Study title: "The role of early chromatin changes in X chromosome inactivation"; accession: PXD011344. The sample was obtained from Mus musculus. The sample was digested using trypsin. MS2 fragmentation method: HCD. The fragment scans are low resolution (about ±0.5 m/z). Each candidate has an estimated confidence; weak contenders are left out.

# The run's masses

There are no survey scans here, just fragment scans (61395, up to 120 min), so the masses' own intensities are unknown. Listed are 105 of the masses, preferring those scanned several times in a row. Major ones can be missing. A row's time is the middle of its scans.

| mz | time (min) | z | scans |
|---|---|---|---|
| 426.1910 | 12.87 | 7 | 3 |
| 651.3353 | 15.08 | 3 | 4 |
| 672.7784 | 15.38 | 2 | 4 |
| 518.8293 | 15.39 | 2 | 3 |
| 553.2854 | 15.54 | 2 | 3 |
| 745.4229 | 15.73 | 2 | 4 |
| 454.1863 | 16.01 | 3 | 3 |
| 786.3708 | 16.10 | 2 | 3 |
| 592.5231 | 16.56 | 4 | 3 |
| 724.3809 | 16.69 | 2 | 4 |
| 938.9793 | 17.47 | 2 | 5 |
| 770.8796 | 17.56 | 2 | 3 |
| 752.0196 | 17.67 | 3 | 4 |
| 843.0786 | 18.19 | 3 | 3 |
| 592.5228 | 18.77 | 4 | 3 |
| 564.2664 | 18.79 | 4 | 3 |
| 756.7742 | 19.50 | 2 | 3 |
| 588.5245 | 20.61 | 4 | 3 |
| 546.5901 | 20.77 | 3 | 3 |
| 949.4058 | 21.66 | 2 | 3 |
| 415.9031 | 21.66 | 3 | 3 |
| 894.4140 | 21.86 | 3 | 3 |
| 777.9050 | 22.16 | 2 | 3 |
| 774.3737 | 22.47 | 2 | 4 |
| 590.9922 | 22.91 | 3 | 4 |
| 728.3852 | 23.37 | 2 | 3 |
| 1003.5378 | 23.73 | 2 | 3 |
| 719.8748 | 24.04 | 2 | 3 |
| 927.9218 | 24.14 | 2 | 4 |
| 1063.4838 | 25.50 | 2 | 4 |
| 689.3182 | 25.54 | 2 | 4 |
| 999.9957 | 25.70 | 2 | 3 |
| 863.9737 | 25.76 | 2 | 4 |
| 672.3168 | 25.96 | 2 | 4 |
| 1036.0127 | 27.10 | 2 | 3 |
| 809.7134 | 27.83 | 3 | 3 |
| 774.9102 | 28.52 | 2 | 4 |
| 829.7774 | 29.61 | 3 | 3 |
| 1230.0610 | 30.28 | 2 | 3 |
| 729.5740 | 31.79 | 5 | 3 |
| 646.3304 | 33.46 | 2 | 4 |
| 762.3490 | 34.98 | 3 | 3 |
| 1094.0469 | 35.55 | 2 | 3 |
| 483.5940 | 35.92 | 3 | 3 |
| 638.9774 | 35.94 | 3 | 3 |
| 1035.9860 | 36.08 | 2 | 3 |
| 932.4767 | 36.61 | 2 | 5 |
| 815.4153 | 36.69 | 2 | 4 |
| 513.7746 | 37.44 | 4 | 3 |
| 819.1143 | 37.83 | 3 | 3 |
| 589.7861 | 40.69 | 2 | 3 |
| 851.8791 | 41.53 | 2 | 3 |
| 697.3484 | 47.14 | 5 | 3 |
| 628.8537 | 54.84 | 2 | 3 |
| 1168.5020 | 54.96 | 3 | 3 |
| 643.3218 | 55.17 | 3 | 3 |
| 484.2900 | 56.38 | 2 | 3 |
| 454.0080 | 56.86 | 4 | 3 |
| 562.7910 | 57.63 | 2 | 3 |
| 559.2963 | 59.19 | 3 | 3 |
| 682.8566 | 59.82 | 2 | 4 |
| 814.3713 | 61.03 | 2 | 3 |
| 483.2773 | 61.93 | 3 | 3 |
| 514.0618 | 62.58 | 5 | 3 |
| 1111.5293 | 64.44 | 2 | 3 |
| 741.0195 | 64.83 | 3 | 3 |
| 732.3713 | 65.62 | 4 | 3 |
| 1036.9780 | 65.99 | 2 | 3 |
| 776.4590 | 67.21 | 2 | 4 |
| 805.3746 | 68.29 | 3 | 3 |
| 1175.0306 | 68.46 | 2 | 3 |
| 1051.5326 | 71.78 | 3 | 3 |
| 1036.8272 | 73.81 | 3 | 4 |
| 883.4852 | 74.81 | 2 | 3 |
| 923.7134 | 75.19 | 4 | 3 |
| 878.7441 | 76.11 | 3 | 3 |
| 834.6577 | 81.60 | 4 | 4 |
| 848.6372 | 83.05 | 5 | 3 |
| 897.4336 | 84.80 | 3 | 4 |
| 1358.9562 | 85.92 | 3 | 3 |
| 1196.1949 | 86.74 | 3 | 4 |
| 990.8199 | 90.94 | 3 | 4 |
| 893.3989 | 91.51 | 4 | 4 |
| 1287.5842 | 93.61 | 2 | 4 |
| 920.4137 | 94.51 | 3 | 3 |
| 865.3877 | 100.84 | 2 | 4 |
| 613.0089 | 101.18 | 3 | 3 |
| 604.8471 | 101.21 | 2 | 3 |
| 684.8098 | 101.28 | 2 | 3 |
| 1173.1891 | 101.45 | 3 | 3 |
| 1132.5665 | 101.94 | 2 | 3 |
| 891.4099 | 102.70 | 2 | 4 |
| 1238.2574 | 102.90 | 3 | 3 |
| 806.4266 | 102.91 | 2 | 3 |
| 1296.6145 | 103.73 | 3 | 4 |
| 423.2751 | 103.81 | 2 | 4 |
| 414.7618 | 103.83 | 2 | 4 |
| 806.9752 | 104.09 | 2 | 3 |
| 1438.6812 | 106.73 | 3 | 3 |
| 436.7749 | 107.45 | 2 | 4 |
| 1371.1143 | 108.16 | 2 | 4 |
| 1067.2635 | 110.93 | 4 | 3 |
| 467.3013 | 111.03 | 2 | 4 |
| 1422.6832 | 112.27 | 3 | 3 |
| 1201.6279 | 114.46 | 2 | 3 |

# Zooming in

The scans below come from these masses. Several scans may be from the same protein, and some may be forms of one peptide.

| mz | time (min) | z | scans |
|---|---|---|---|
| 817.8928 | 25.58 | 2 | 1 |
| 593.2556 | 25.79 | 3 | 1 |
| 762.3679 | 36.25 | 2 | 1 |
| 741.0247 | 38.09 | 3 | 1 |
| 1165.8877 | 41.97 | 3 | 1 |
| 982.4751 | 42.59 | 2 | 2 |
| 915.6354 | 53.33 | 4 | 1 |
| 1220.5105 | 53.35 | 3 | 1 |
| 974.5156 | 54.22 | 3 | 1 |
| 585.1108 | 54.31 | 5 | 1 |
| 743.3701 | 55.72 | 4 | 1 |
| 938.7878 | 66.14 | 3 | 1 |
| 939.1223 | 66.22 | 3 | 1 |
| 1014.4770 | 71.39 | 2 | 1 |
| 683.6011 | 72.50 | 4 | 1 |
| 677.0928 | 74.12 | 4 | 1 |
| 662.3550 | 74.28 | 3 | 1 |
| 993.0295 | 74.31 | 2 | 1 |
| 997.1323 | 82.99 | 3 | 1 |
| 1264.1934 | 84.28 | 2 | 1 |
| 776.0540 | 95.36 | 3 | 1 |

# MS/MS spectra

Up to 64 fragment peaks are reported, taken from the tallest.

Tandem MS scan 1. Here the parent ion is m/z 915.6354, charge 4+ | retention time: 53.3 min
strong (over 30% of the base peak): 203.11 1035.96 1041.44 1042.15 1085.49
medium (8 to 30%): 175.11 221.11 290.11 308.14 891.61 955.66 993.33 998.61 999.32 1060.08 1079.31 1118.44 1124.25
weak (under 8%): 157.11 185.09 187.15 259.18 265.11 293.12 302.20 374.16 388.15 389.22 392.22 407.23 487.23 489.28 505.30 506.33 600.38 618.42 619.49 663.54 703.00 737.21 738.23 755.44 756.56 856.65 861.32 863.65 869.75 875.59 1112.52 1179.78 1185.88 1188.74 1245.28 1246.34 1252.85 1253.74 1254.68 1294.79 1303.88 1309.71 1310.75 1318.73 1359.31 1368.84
Candidate peptides: {"EYVLLHESSDTSELDRKEDEDDEEEEMVSDS": 0.99}
From: Smad nuclear-interacting protein 1 (Snip1, Q8BIZ6)
Labelled peaks:
  1085.49 y_18²⁺
  203.11 y_2-H2O
  1041.44 b_26³⁺
  998.61 b_25³⁺
  290.11 y_3-H2O
  221.11 y_2
  1079.31 b_27-H2O³⁺
  955.66 b_24³⁺
  308.14 y_3
  1124.25 b_19²⁺
  1118.44 b_28³⁺
  265.11 a_2
  392.22 b_3
  293.12 b_2
  1188.74 b_20²⁺
  1246.34 b_21²⁺
  1303.88 b_22²⁺
  407.23 y_4
  374.16 b_3-H2O
  505.30 b_4
  618.42 b_5
  389.22 y_4-H2O
  755.44 b_6
  487.23 b_4-H2O
  600.38 b_5-H2O
  619.49 b_5 13C
  756.56 b_6 13C

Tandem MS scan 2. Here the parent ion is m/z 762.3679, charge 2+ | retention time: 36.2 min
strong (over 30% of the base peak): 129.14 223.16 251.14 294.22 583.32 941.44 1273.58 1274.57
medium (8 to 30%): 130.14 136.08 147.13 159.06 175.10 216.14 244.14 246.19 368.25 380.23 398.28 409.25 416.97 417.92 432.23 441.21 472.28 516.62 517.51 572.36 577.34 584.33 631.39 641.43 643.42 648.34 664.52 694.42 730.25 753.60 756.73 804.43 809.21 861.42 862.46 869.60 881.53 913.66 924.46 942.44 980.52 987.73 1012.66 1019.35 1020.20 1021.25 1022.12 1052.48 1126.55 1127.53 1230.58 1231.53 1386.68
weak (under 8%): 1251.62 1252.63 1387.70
Candidate peptides: {"HLFGQPNSAYDFK": 0.99}
From: Structural maintenance of chromosomes protein 2 (Smc2, Q8CG48)
Labelled peaks:
  251.14 b_2
  1273.58 y_11
  223.16 a_2
  941.44 y_8
  1274.57 y_11 13C
  294.22 y_2
  129.14 y_1-H2O
  583.32 b_5
  753.60 p-H2O²⁺
  942.44 y_8 13C
  380.23 b_3-H2O
  136.08 Y immonium
  1126.55 y_10
  1230.58 b_11
  147.13 y_1
  398.28 b_3
  1127.53 y_10 13C
  1231.53 b_11 13C
  572.36 y_4
  730.25 y_6
  409.25 y_3
  1052.48 y_9-NH3
  924.46 y_8-NH3 or a_9
  643.42 y_5
  441.21 b_8²⁺
  584.33 b_5 13C
  881.53 b_8
  1386.68 y_12
  1387.70 y_12 13C

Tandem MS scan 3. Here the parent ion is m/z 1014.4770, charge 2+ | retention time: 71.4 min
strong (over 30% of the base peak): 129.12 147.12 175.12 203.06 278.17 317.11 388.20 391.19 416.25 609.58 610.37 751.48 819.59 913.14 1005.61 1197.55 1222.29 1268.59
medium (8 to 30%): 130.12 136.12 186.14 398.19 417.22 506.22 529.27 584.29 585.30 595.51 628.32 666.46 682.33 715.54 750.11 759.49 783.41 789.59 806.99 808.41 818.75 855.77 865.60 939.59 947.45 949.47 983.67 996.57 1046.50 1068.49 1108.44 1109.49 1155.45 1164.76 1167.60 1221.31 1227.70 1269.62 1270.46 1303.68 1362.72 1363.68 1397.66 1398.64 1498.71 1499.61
Candidate peptides: {"AMNVLTEAEERYNDLMK at M+1": 0.85}
From: Structural maintenance of chromosomes protein 2 (Smc2, Q8CG48)
Labelled peaks:
  317.11 b_3
  416.25 b_4
  388.20 a_4
  129.12 y_1-H2O
  913.14 y_15²⁺
  278.17 y_2
  1268.59 y_10
  147.12 y_1
  175.12 a_2
  391.19 y_3
  1197.55 y_9
  203.06 b_2
  529.27 b_5
  1269.62 y_10 13C
  939.59 y_7
  750.11 y_12²⁺
  1068.49 y_8
  1397.66 y_11
  1398.64 y_11 13C
  1498.71 y_12
  398.19 b_4-H2O
  783.41 y_6
  417.22 b_4 13C
  136.12 Y immonium
  759.49 b_7
  506.22 y_4

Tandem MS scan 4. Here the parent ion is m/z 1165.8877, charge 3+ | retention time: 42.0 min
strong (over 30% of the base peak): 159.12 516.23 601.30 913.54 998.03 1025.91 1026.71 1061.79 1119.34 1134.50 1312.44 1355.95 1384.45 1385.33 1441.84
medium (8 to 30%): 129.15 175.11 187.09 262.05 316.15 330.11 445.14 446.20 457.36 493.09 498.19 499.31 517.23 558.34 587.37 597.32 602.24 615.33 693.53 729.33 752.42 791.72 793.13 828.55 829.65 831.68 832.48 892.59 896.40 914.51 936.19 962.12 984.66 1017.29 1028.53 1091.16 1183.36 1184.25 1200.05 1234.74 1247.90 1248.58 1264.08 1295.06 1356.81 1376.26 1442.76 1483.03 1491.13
Candidate peptides: {"SVEEAVNGSEEENAGPLQAEAGSQQAPSKPLESR": 0.99}
From: MRN complex-interacting protein (Mrnip, Q9D1F5)
Labelled peaks:
  913.54 y_8
  516.23 b_5
  1025.91 y_20²⁺
  1355.95 y_26²⁺
  1312.44 y_25²⁺
  159.12 a_2
  601.30 y_5
  1061.79 y_21²⁺
  914.51 y_8 13C
  1183.36 y_23²⁺
  498.19 b_5-H2O
  1247.90 y_24²⁺
  892.59 y_17²⁺
  187.09 b_2
  984.66 y_9
  828.55 y_16²⁺
  793.13 y_15²⁺
  597.32 b_6-H2O
  729.33 y_6 or b_7
  445.14 b_4
  457.36 y_8²⁺
  316.15 b_3
  615.33 b_6
  896.40 y_8-NH3
  1491.13 y_29²⁺
  262.05 y_2
  602.24 y_5 13C
  517.23 b_5 13C
  175.11 y_1
  587.37 a_6

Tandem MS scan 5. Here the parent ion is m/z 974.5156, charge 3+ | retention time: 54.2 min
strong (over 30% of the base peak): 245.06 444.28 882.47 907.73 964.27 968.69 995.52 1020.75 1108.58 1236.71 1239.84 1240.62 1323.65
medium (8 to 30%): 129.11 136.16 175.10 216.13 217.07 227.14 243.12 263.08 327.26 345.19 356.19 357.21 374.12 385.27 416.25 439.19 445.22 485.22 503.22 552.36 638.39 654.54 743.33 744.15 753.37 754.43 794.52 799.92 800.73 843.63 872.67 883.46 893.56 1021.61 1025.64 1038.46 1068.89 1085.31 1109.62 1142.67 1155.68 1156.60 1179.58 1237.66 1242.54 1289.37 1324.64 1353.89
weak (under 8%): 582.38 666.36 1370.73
Candidate peptides: {"SKEVPVKEKPSFELSGALLEDTNTFR": 0.99}
From: Smad nuclear-interacting protein 1 (Snip1, Q8BIZ6)
Labelled peaks:
  1239.84 y_22²⁺
  995.52 y_8
  964.27 b_18²⁺
  907.73 b_17²⁺
  882.47 y_7
  444.28 b_4
  1108.58 y_9
  968.69 p-H2O³⁺
  1323.65 y_12
  1020.75 b_19²⁺
  1236.71 y_11
  843.63 b_15²⁺
  216.13 b_2
  799.92 b_14²⁺
  345.19 b_3
  1289.37 y_23²⁺
  638.39 y_5
  753.37 y_6
  794.52 y_21³⁺
  1179.58 y_10
  1237.66 y_11 13C
  1324.64 y_12 13C
  1142.67 b_21²⁺
  1109.62 y_9 13C
  883.46 y_7 13C
  743.33 b_13²⁺
  1353.89 y_24²⁺
  1085.31 b_20²⁺
  416.25 a_4
  1025.64 b_9
  327.26 b_3-H2O
  445.22 b_4 13C
  754.43 y_6 13C
  175.10 y_1

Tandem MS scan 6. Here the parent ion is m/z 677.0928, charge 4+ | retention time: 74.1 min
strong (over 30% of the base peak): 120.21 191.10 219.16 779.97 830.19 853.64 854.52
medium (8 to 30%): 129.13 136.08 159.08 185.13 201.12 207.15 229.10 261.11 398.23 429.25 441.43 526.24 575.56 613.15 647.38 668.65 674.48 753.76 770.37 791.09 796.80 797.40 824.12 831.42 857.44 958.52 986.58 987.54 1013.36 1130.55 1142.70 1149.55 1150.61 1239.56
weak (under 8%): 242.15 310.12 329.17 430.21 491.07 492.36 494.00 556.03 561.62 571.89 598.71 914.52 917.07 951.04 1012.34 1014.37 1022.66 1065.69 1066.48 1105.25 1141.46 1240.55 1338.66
Candidate peptides: {"FAVEEGDHLTMLNVYEAFIKHNK": 0.99}
From: Probable ATP-dependent RNA helicase DHX35 (Dhx35, A2ACQ1)
Labelled peaks:
  830.19 y_21³⁺
  219.16 b_2
  191.10 a_2
  854.52 y_14²⁺
  853.64 y_22³⁺
  120.21 F immonium
  796.80 y_20³⁺
  129.13 y_1-H2O
  136.08 Y immonium
  857.44 y_7 or a_8
  753.76 y_19³⁺
  986.58 y_8
  1149.55 y_9
  398.23 y_3
  575.56 y_9²⁺
  201.12 b_2-H2O
  261.11 y_2
  1150.61 y_9 13C
  526.24 y_4
  987.54 y_8 13C
  1130.55 y_19²⁺
  429.25 b_4-H2O or y_7²⁺
  494.00 y_8²⁺
  1065.69 y_18²⁺

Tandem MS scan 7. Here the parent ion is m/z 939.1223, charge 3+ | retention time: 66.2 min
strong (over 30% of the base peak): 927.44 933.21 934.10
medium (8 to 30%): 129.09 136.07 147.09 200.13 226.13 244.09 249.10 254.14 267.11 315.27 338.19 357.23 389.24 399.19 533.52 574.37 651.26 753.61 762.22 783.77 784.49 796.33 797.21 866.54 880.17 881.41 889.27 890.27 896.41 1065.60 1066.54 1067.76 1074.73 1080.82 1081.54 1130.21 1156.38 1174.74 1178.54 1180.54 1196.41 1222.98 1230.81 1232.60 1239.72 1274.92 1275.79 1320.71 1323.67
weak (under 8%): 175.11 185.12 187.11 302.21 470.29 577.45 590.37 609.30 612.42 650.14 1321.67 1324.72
Candidate peptides: {"EHASNEQ[Deamidated]QLDAVNEAIKAYEGQIEK": 0.75, "EHASN[Deamidated]EQQLDAVNEAIKAYEGQIEK": 0.10, "EHASNEQQ[Deamidated]LDAVNEAIKAYEGQIEK": 0.05, "EHASNEQQLDAVNEAIKAYEGQIEK at M+1": 0.05}
From: Structural maintenance of chromosomes protein 2 (Smc2, Q8CG48)
Labelled peaks under the best match:
  933.21 p-H2O³⁺
  129.09 y_1-H2O
  267.11 b_2
  1239.72 y_22²⁺
  1065.60 y_9
  866.54 y_7
  783.77 b_14²⁺
  338.19 b_3
  249.10 b_2-H2O
  896.41 y_24³⁺
  1178.54 y_10
  1196.41 y_21²⁺
  1074.73 y_19²⁺
  136.07 Y immonium
  1130.21 y_20-H2O²⁺
  399.19 b_7²⁺
  147.09 y_1
  1323.67 b_12
  533.52 y_9²⁺
  574.37 y_5
  796.33 y_14²⁺
  1230.81 y_22-H2O²⁺
  651.26 b_6-NH3
  389.24 y_3
  577.45 b_10²⁺
  1324.72 b_12 13C
  650.14 b_6-H2O

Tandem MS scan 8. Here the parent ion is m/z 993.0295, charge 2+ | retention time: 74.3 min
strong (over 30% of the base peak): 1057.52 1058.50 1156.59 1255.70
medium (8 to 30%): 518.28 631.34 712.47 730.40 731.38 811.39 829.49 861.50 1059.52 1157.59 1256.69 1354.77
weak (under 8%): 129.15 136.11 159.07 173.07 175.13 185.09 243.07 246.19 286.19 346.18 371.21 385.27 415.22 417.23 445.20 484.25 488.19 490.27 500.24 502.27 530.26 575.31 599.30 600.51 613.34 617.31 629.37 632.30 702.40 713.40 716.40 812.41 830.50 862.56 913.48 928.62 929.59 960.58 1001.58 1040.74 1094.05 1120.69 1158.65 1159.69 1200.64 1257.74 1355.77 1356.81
Candidate peptides: {"TAIECLVVVPVSQASANQR": 0.99}
From: Probable ATP-dependent RNA helicase DHX35 (Dhx35, A2ACQ1)
Labelled peaks:
  1057.52 y_10
  1058.50 y_10 13C
  1156.59 y_11
  1255.70 y_12
  1256.69 y_12 13C
  1157.59 y_11 13C
  730.40 b_7
  829.49 b_8
  631.34 b_6
  811.39 b_8-H2O
  1354.77 y_13
  861.50 y_8
  518.28 b_5
  712.47 b_7-H2O
  731.38 b_7 13C
  1355.77 y_13 13C
  613.34 b_6-H2O
  830.50 b_8 13C
  500.24 b_5-H2O
  415.22 b_4
  702.40 a_7
  629.37 y_6-NH3
  417.23 y_3
  632.30 b_6 13C
  862.56 y_8 13C
  575.31 y_5
  175.13 y_1
  173.07 b_2
  488.19 y_4
  960.58 y_9
  928.62 b_9
  490.27 a_5

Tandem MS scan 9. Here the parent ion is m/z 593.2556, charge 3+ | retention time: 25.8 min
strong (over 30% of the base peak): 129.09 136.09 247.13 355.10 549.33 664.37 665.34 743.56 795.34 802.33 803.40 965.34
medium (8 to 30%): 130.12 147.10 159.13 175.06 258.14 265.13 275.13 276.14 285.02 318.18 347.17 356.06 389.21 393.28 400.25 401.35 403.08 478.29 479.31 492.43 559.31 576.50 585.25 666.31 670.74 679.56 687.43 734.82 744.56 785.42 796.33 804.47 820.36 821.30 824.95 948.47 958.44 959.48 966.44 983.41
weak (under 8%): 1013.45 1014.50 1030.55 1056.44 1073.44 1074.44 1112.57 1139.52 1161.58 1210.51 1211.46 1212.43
Candidate peptides: {"EYQRQDYMDAMAEK": 0.99}
From: PRKR-interacting protein 1 (Prkrip1, Q9CWV6)
Labelled peaks:
  136.09 Y immonium
  664.37 y_6
  802.33 b_6-H2O
  795.34 y_7
  803.40 b_6-H2O 13C
  129.09 y_1-H2O
  665.34 y_6 13C
  549.33 y_5
  743.56 y_12²⁺
  347.17 y_3
  478.29 y_4
  147.10 y_1
  679.56 y_11²⁺
  796.33 y_7 13C
  276.14 y_2
  265.13 a_2
  403.08 b_3-H2O
  820.36 b_6
  559.31 b_4-H2O
  275.13 b_2-H2O or y_5²⁺
  824.95 y_13²⁺
  258.14 y_2-H2O
  983.41 b_7
  958.44 y_8
  492.43 b_7²⁺
  479.31 y_4 13C
  821.30 b_6 13C
  389.21 y_7-H2O²⁺
  1211.46 b_9-H2O
  1073.44 y_9
  1056.44 y_9-NH3

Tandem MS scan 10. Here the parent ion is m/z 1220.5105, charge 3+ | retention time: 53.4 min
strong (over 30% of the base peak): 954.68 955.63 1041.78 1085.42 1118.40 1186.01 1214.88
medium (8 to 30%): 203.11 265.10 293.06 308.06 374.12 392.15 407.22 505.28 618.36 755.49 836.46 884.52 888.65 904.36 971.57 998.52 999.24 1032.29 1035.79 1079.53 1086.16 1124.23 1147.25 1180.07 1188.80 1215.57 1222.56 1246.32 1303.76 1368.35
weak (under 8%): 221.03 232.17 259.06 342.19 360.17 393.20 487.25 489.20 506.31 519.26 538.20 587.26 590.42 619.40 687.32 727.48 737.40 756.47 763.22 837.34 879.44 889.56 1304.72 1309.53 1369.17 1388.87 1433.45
The same neutral mass as scan 1, at another charge and at about the same time. The peaks in common include scan 1's b_22²⁺, b_25³⁺, b_26³⁺, b_28³⁺, y_2, y_3, y_4 and y_18²⁺.
Candidate peptides: {"EYVLLHESSDTSELDRKEDEDDEEEEMVSDS": 0.99}
From: Smad nuclear-interacting protein 1 (Snip1, Q8BIZ6)
Labelled peaks:
  1041.78 b_26³⁺
  1085.42 y_18²⁺
  1214.88 p-H2O³⁺
  1118.40 b_28³⁺
  392.15 b_3
  1124.23 b_19²⁺
  293.06 b_2
  505.28 b_4
  1303.76 b_22²⁺
  1188.80 b_20²⁺
  203.11 y_2-H2O
  1246.32 b_21²⁺
  1368.35 b_23²⁺
  971.57 y_16²⁺ or b_8
  618.36 b_5
  1147.25 b_29³⁺
  998.52 b_25³⁺
  884.52 b_7 or y_15-H2O²⁺
  374.12 b_3-H2O
  265.10 a_2
  308.06 y_3
  755.49 b_6
  407.22 y_4
  538.20 y_5
  587.26 b_10²⁺
  221.03 y_2
  393.20 b_3 13C
  756.47 b_6 13C
  506.31 b_4 13C
  727.48 a_6
  590.42 a_5
  487.25 b_4-H2O
  737.40 b_6-H2O
  619.40 b_5 13C

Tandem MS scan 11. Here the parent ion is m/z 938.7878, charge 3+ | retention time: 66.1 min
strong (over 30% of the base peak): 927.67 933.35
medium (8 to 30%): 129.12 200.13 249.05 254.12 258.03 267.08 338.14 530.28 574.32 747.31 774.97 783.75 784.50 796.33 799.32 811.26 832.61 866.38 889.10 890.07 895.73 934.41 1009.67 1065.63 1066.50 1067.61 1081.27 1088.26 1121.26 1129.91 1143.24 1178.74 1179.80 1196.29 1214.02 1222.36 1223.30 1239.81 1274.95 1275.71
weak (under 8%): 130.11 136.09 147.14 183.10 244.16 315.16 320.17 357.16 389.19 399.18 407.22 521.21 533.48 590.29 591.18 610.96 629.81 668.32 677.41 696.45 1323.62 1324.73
Candidate peptides: {"EHASNEQQLDAVNEAIKAYEGQIEK": 0.99}
From: Structural maintenance of chromosomes protein 2 (Smc2, Q8CG48)
Labelled peaks:
  267.08 b_2
  1274.95 y_23²⁺
  1065.63 y_9
  783.75 b_14²⁺
  129.12 y_1-H2O
  338.14 b_3
  249.05 b_2-H2O
  866.38 y_7
  1178.74 y_10
  796.33 b_7
  1121.26 b_20²⁺
  895.73 y_24³⁺
  1214.02 b_22²⁺
  574.32 y_5
  1179.80 y_10 13C
  533.48 y_9²⁺
  147.14 y_1
  590.29 y_10²⁺
  320.17 b_3-H2O
  389.19 y_3
  521.21 b_5-H2O
  407.22 b_4-H2O
  136.09 Y immonium
  668.32 b_6

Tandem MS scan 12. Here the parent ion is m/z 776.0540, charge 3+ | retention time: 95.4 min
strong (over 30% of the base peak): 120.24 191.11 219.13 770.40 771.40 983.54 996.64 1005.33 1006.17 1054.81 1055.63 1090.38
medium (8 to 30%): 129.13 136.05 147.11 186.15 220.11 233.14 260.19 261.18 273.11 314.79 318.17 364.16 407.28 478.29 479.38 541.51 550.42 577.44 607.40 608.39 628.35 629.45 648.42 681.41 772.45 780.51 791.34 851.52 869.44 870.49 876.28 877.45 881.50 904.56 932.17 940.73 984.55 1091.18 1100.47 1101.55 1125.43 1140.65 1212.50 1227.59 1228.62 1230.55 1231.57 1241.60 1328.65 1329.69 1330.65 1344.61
Compared with scan 6, this peptide measures about 379.20 Da lighter. The peaks in common include scan 6's b_2. Shifted by that mass, divided by the ion's charge: scan 6's y_4 to 147.11 (y_1 here), y_8 to 607.40 (y_5 here), y_9 to 770.40 (y_6 here), y_18²⁺ to 876.28 (y_15²⁺ here), y_19²⁺ to 940.73 (y_16²⁺ here).
Candidate peptides: {"FAVEEGDHLTMLNVYEAFIK": 0.99}
From: Probable ATP-dependent RNA helicase DHX35 (Dhx35, A2ACQ1)
Labelled peaks:
  219.13 b_2
  191.11 a_2
  1054.81 y_18²⁺
  120.24 F immonium
  770.40 y_6
  1005.33 y_17²⁺
  983.54 y_8
  1090.38 y_19²⁺ or b_19²⁺
  136.05 Y immonium
  869.44 y_7
  940.73 y_16²⁺
  129.13 y_1-H2O
  607.40 y_5
  478.29 y_4
  876.28 y_15²⁺
  147.11 y_1
  260.19 y_2
  870.49 y_7 13C
  1328.65 y_11
  407.28 y_3
  851.52 b_15-H2O²⁺ or y_7-H2O
  550.42 b_10²⁺
  318.17 b_3
  1230.55 b_11
  608.39 y_5 13C
  1212.50 b_11-H2O
  1227.59 y_10

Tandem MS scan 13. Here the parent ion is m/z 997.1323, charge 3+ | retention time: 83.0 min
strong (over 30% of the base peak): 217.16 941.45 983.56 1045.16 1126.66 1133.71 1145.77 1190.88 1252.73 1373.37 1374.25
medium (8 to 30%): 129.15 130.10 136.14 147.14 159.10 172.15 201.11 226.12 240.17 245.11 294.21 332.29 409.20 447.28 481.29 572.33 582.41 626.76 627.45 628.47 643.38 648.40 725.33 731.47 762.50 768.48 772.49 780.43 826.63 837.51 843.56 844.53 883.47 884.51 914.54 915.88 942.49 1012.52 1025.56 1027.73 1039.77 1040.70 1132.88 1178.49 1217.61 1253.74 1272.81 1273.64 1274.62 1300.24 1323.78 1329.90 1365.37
Compared with scan 2, the neutral mass is about 1465.65 Da heavier. Recurring here: that scan's y_1, y_2, y_3, y_4, y_5, y_8, y_10 and y_11.
Candidate peptides: {"MLSDYDWINAEKHLFGQPNSAYDFK": 0.99}
From: Structural maintenance of chromosomes protein 2 (Smc2, Q8CG48)
Labelled peaks:
  217.16 a_2
  1373.37 y_23²⁺
  1190.88 y_20²⁺
  941.45 y_8
  983.56 y_17²⁺
  1126.66 y_10
  915.88 y_23³⁺
  245.11 b_2
  942.49 y_8 13C
  294.21 y_2
  1273.64 y_11
  129.15 y_1-H2O
  136.14 Y immonium
  147.14 y_1
  1329.90 y_22²⁺
  1274.62 y_11 13C
  826.63 y_14²⁺
  643.38 y_5
  447.28 b_4
  572.33 y_4
  332.29 b_3
  762.50 y_13²⁺
  159.10 W immonium
  725.33 b_6
  409.20 y_3

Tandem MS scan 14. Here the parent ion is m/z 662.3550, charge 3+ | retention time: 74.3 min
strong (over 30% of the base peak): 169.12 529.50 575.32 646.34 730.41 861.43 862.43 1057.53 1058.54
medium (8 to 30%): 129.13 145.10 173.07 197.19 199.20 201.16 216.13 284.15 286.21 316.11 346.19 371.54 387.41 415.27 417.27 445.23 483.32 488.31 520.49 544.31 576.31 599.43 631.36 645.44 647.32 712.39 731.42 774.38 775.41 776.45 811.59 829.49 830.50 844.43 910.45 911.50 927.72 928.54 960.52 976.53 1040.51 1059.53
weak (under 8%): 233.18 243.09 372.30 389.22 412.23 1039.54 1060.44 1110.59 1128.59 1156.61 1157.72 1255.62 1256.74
The same neutral mass as scan 8, at another charge and at about the same time. Shared peaks include scan 8's y_3, y_4, y_5, y_8, y_9, y_10, y_11 and y_12.
Candidate peptides: {"TAIECLVVVPVSQASANQR": 0.99}
From: Probable ATP-dependent RNA helicase DHX35 (Dhx35, A2ACQ1)
Labelled peaks:
  1057.53 y_10
  529.50 y_10²⁺
  861.43 y_8
  1058.54 y_10 13C
  575.32 y_5
  646.34 y_6
  730.41 b_7
  862.43 y_8 13C
  173.07 b_2
  829.49 b_8
  774.38 y_7
  631.36 b_6
  647.32 y_6 13C
  960.52 y_9
  731.42 b_7 13C
  775.41 y_7 13C
  415.27 b_4
  830.50 b_8 13C
  488.31 y_4
  417.27 y_3
  520.49 y_10-H2O²⁺
  576.31 y_5 13C
  145.10 a_2
  712.39 b_7-H2O
  928.54 b_9
  844.43 y_8-NH3
  286.21 b_3
  1040.51 y_10-NH3
  1156.61 y_11
  1039.54 y_10-H2O
  1255.62 y_12
  1256.74 y_12 13C
  1157.72 y_11 13C

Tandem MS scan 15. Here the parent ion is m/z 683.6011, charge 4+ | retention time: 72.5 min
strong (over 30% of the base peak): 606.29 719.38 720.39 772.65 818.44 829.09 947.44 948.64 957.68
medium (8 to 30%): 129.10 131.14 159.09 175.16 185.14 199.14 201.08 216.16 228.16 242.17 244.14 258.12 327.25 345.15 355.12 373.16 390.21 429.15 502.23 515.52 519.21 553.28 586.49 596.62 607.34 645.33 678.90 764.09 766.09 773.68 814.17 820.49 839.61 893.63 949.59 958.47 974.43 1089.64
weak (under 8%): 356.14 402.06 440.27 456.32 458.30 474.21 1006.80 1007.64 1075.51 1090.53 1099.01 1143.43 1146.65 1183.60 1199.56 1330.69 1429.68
Candidate peptides: {"SAGELKEMQDKIVNLQEVLSENEK": 0.99}
From: Structural maintenance of chromosomes protein 2 (Smc2, Q8CG48)
Labelled peaks:
  719.38 y_6
  606.29 y_5
  772.65 b_14²⁺
  947.44 y_8
  957.68 b_17²⁺
  720.39 y_6 13C
  829.09 b_15²⁺
  818.44 y_7
  129.10 y_1-H2O
  131.14 a_2
  607.34 y_5 13C
  839.61 y_21³⁺
  159.09 b_2
  258.12 y_2-H2O
  390.21 y_3
  519.21 y_4
  553.28 b_15³⁺
  974.43 b_9
  345.15 b_4
  1089.64 b_10
  373.16 y_3-NH3
  515.52 b_14³⁺
  216.16 b_3
  502.23 y_4-NH3
  458.30 b_5
  1075.51 y_9
  1090.53 b_10 13C
  474.21 y_8²⁺
  440.27 b_5-H2O
  1330.69 b_12
  1199.56 b_11-H2O
  1429.68 b_13

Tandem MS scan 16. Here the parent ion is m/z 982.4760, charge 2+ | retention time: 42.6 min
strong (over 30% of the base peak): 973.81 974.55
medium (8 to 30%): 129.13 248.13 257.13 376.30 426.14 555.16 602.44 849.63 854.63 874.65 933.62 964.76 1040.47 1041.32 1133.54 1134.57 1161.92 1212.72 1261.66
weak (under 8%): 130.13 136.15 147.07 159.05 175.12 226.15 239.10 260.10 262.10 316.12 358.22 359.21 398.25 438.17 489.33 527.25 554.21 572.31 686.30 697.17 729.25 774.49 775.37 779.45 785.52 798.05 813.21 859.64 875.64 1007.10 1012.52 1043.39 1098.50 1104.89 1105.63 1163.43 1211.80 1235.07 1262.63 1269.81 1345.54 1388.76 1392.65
Candidate peptides: {"QQWEMKTEEGDLLQTK": 0.99}
From: Structural maintenance of chromosomes protein 2 (Smc2, Q8CG48)
Labelled peaks:
  973.81 p-H2O²⁺
  1133.54 y_10
  854.63 y_14²⁺
  1261.66 y_11
  129.13 y_1-H2O
  555.16 b_4-NH3
  257.13 b_2
  1134.57 y_10 13C
  248.13 y_2
  376.30 y_3
  426.14 b_3-NH3
  602.44 y_5
  774.49 y_7
  159.05 W immonium
  359.21 y_3-NH3
  1392.65 y_12
  554.21 b_4-H2O
  1262.63 y_11 13C
  358.22 y_3-H2O
  239.10 b_2-H2O
  1345.54 b_11-NH3
  686.30 b_5-NH3
  1043.39 b_8-H2O
  572.31 b_4
  489.33 y_4
  147.07 y_1
  775.37 y_7 13C

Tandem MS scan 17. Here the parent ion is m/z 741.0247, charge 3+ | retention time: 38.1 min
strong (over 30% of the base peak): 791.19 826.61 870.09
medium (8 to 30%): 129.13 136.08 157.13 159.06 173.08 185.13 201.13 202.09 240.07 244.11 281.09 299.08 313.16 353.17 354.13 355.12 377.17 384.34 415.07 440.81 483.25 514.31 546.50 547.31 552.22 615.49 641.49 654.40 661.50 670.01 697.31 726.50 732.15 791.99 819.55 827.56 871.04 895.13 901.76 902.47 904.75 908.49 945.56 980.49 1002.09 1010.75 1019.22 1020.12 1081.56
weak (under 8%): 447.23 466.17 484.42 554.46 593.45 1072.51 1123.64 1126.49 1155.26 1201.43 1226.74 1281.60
Candidate peptides: {"[Gln->pyro-Glu]-QQNESAGSEAQEVIPRPAGNR": 0.99}
From: Smad nuclear-interacting protein 1 (Snip1, Q8BIZ6)
Labelled peaks:
  791.19 y_15²⁺
  870.09 y_17²⁺
  826.61 y_16²⁺
  354.13 b_3
  483.25 b_4
  654.40 y_12²⁺
  240.07 b_2
  157.13 y_1-H2O
  440.81 y_8²⁺
  514.31 y_5
  661.50 y_19³⁺
  552.22 b_5-H2O
  484.42 b_4 13C
  466.17 b_4-NH3

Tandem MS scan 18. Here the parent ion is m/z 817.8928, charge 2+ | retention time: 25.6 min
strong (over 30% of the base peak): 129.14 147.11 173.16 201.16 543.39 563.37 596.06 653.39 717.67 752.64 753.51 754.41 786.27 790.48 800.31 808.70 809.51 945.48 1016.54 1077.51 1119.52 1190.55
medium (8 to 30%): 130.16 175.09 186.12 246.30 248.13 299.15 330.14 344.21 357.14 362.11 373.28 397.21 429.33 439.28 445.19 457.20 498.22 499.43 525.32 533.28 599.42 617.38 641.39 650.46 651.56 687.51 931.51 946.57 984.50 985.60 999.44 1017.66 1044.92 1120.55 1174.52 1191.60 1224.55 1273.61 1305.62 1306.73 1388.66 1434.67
Candidate peptides: {"SLEDACAEAQRVNTK": 0.99}
From: Structural maintenance of chromosomes protein 2 (Smc2, Q8CG48)
Labelled peaks:
  808.70 p-H2O²⁺
  173.16 a_2
  201.16 b_2
  1016.54 y_9
  1119.52 y_10
  596.06 y_11²⁺
  129.14 y_1-H2O
  653.39 y_12²⁺
  147.11 y_1
  1190.55 y_11
  945.48 y_8
  1305.62 y_12
  445.19 b_4
  1120.55 y_10 13C
  1017.66 y_9 13C
  498.22 b_5-H2O
  248.13 y_2
  1191.60 y_11 13C
  617.38 y_5
  599.42 y_5-H2O
  362.11 y_3
  1306.73 y_12 13C
  330.14 b_3
  946.57 y_8 13C
  1434.67 y_13
  344.21 y_3-H2O
  999.44 y_9-NH3
  1273.61 b_12
  1174.52 b_11

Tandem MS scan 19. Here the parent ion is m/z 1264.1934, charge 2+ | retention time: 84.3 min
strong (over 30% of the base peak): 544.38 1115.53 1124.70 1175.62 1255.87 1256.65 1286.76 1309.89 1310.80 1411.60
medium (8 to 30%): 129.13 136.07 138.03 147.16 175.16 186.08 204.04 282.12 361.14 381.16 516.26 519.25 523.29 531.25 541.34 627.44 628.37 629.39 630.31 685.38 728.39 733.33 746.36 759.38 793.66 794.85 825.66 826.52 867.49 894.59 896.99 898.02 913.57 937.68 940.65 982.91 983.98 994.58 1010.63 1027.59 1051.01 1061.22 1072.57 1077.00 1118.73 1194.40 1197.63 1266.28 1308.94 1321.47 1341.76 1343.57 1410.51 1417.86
Candidate peptides: {"GLVASLINVKDNSTATALEVVAGER": 0.90}
From: Structural maintenance of chromosomes protein 2 (Smc2, Q8CG48)
Labelled peaks:
  1115.53 y_11
  1027.59 y_10-NH3
  523.29 b_6-H2O
  175.16 y_1
  867.49 b_9
  541.34 b_6
  937.68 y_18²⁺
  630.31 y_6
  361.14 y_3
  531.25 y_5
  759.38 y_7
  1417.86 y_14

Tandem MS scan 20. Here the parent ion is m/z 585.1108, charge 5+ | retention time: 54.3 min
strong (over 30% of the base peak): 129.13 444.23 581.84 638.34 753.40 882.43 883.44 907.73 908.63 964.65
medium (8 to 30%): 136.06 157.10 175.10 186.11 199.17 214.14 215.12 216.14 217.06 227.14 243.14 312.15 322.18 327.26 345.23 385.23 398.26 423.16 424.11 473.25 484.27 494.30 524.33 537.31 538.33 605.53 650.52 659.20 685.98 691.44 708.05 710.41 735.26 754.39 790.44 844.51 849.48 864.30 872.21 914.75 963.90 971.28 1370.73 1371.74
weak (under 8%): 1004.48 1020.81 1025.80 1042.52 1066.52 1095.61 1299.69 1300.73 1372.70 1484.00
The same neutral mass as scan 5, in a different charge state and at about the same time. The peaks in common include that scan's b_9, b_17²⁺, b_18²⁺, b_19²⁺, y_1, y_5, y_6 and y_7.
Candidate peptides: {"SKEVPVKEKPSFELSGALLEDTNTFR": 0.99}
From: Smad nuclear-interacting protein 1 (Snip1, Q8BIZ6)
Labelled peaks:
  907.73 b_17²⁺
  753.40 y_6
  882.43 y_7
  638.34 y_5
  444.23 b_4
  864.30 y_7-H2O
  872.21 b_16²⁺
  537.31 y_4
  754.39 y_6 13C
  605.53 b_11²⁺ or b_17³⁺
  157.10 y_1-H2O
  216.14 b_2
  175.10 y_1
  963.90 b_18²⁺
  423.16 y_3
  524.33 b_5-NH3
  199.17 b_2-NH3
  345.23 b_3
  327.26 b_3-H2O
  322.18 y_2
  385.23 b_7²⁺
  1020.81 b_19²⁺
  1025.80 b_9

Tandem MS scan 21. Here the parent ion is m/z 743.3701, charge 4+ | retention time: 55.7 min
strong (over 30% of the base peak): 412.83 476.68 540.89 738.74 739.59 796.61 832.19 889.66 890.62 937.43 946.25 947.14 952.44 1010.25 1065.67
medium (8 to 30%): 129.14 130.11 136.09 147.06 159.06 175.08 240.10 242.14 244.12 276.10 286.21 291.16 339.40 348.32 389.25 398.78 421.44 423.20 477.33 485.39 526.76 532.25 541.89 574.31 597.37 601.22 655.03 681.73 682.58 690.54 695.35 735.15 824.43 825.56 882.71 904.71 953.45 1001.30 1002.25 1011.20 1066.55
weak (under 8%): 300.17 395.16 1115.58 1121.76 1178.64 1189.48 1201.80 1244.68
Compared with scan 11, the neutral mass is about 156.11 Da heavier. Shared peaks include that scan's y_1, y_3, y_5, y_9 and y_10. Shifted by that mass: that scan's b_2 to 423.20 (b_3 here), b_6 to 824.43 (b_7 here), b_7 to 952.44 (b_8 here).
Candidate peptides: {"REHASNEQQLDAVNEAIKAYEGQIEK": 0.99}
From: Structural maintenance of chromosomes protein 2 (Smc2, Q8CG48)
Labelled peaks:
  889.66 y_16²⁺
  946.25 y_17²⁺
  540.89 b_9²⁺
  412.83 b_7²⁺
  832.19 y_15²⁺
  476.68 b_8²⁺
  796.61 y_14²⁺
  952.44 b_8
  1010.25 y_18²⁺
  937.43 y_8
  1065.67 y_9
  129.14 a_1 or y_1-H2O
  655.03 b_11²⁺
  824.43 b_7
  695.35 b_6
  423.20 b_3
  597.37 b_10²⁺
  136.09 Y immonium
  348.32 b_6²⁺
  1066.55 y_9 13C
  690.54 b_12²⁺
  291.16 b_5²⁺
  147.06 y_1
  574.31 y_5
  389.25 y_3
  276.10 y_2
  286.21 b_2
  1178.64 y_10
  395.16 a_3

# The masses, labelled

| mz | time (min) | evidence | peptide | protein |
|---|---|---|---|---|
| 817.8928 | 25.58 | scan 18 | SLEDACAEAQRVNTK | Smc2 |
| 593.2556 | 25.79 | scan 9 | EYQRQDYMDAMAEK | Prkrip1 |
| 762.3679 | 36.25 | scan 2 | HLFGQPNSAYDFK | Smc2 |
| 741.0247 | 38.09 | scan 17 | [Gln->pyro-Glu]-QQNESAGSEAQEVIPRPAGNR | Snip1 |
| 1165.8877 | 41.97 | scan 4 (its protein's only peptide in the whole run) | SVEEAVNGSEEENAGPLQAEAGSQQAPSKPLESR | Mrnip (rests on one peptide) |
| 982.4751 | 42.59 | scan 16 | QQWEMKTEEGDLLQTK | Smc2 |
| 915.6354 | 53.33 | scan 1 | EYVLLHESSDTSELDRKEDEDDEEEEMVSDS | Snip1 |
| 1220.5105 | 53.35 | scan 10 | EYVLLHESSDTSELDRKEDEDDEEEEMVSDS | Snip1 |
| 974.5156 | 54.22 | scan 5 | SKEVPVKEKPSFELSGALLEDTNTFR | Snip1 |
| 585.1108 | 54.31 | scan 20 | SKEVPVKEKPSFELSGALLEDTNTFR | Snip1 |
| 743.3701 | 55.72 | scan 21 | REHASNEQQLDAVNEAIKAYEGQIEK | Smc2 |
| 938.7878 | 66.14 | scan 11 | EHASNEQQLDAVNEAIKAYEGQIEK | Smc2 |
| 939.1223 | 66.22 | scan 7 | EHASNEQ[Deamidated]QLDAVNEAIKAYEGQIEK (modification uncertain) | Smc2 |
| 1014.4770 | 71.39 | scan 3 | AMNVLTEAEERYNDLMK at M+1 | Smc2 |
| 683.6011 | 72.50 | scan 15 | SAGELKEMQDKIVNLQEVLSENEK | Smc2 |
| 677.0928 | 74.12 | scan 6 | FAVEEGDHLTMLNVYEAFIKHNK | Dhx35 |
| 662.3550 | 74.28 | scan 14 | TAIECLVVVPVSQASANQR | Dhx35 |
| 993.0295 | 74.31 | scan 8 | TAIECLVVVPVSQASANQR | Dhx35 |
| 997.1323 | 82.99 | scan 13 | MLSDYDWINAEKHLFGQPNSAYDFK | Smc2 |
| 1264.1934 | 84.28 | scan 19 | GLVASLINVKDNSTATALEVVAGER | Smc2 |
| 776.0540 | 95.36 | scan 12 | FAVEEGDHLTMLNVYEAFIK | Dhx35 |

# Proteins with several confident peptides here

- Scans 1, 5, 10, 17 and 20: 3 peptides of Smad nuclear-interacting protein 1 (Snip1, Q8BIZ6). These scans cover residues 181-227 and 353-383 of its 383 residues.
- Scans 2, 3, 7, 11, 13, 15, 16, 18, 19 and 21: 9 peptides of Structural maintenance of chromosomes protein 2 (Smc2, Q8CG48). These scans cover residues 249-272, 298-312, 524-548, 717-732, 831-856, 934-958 and 987-1003 of its 1191 residues.
- Scans 6, 8, 12 and 14: 3 peptides of Probable ATP-dependent RNA helicase DHX35 (Dhx35, A2ACQ1). These scans cover residues 372-390 and 538-560 of its 703 residues.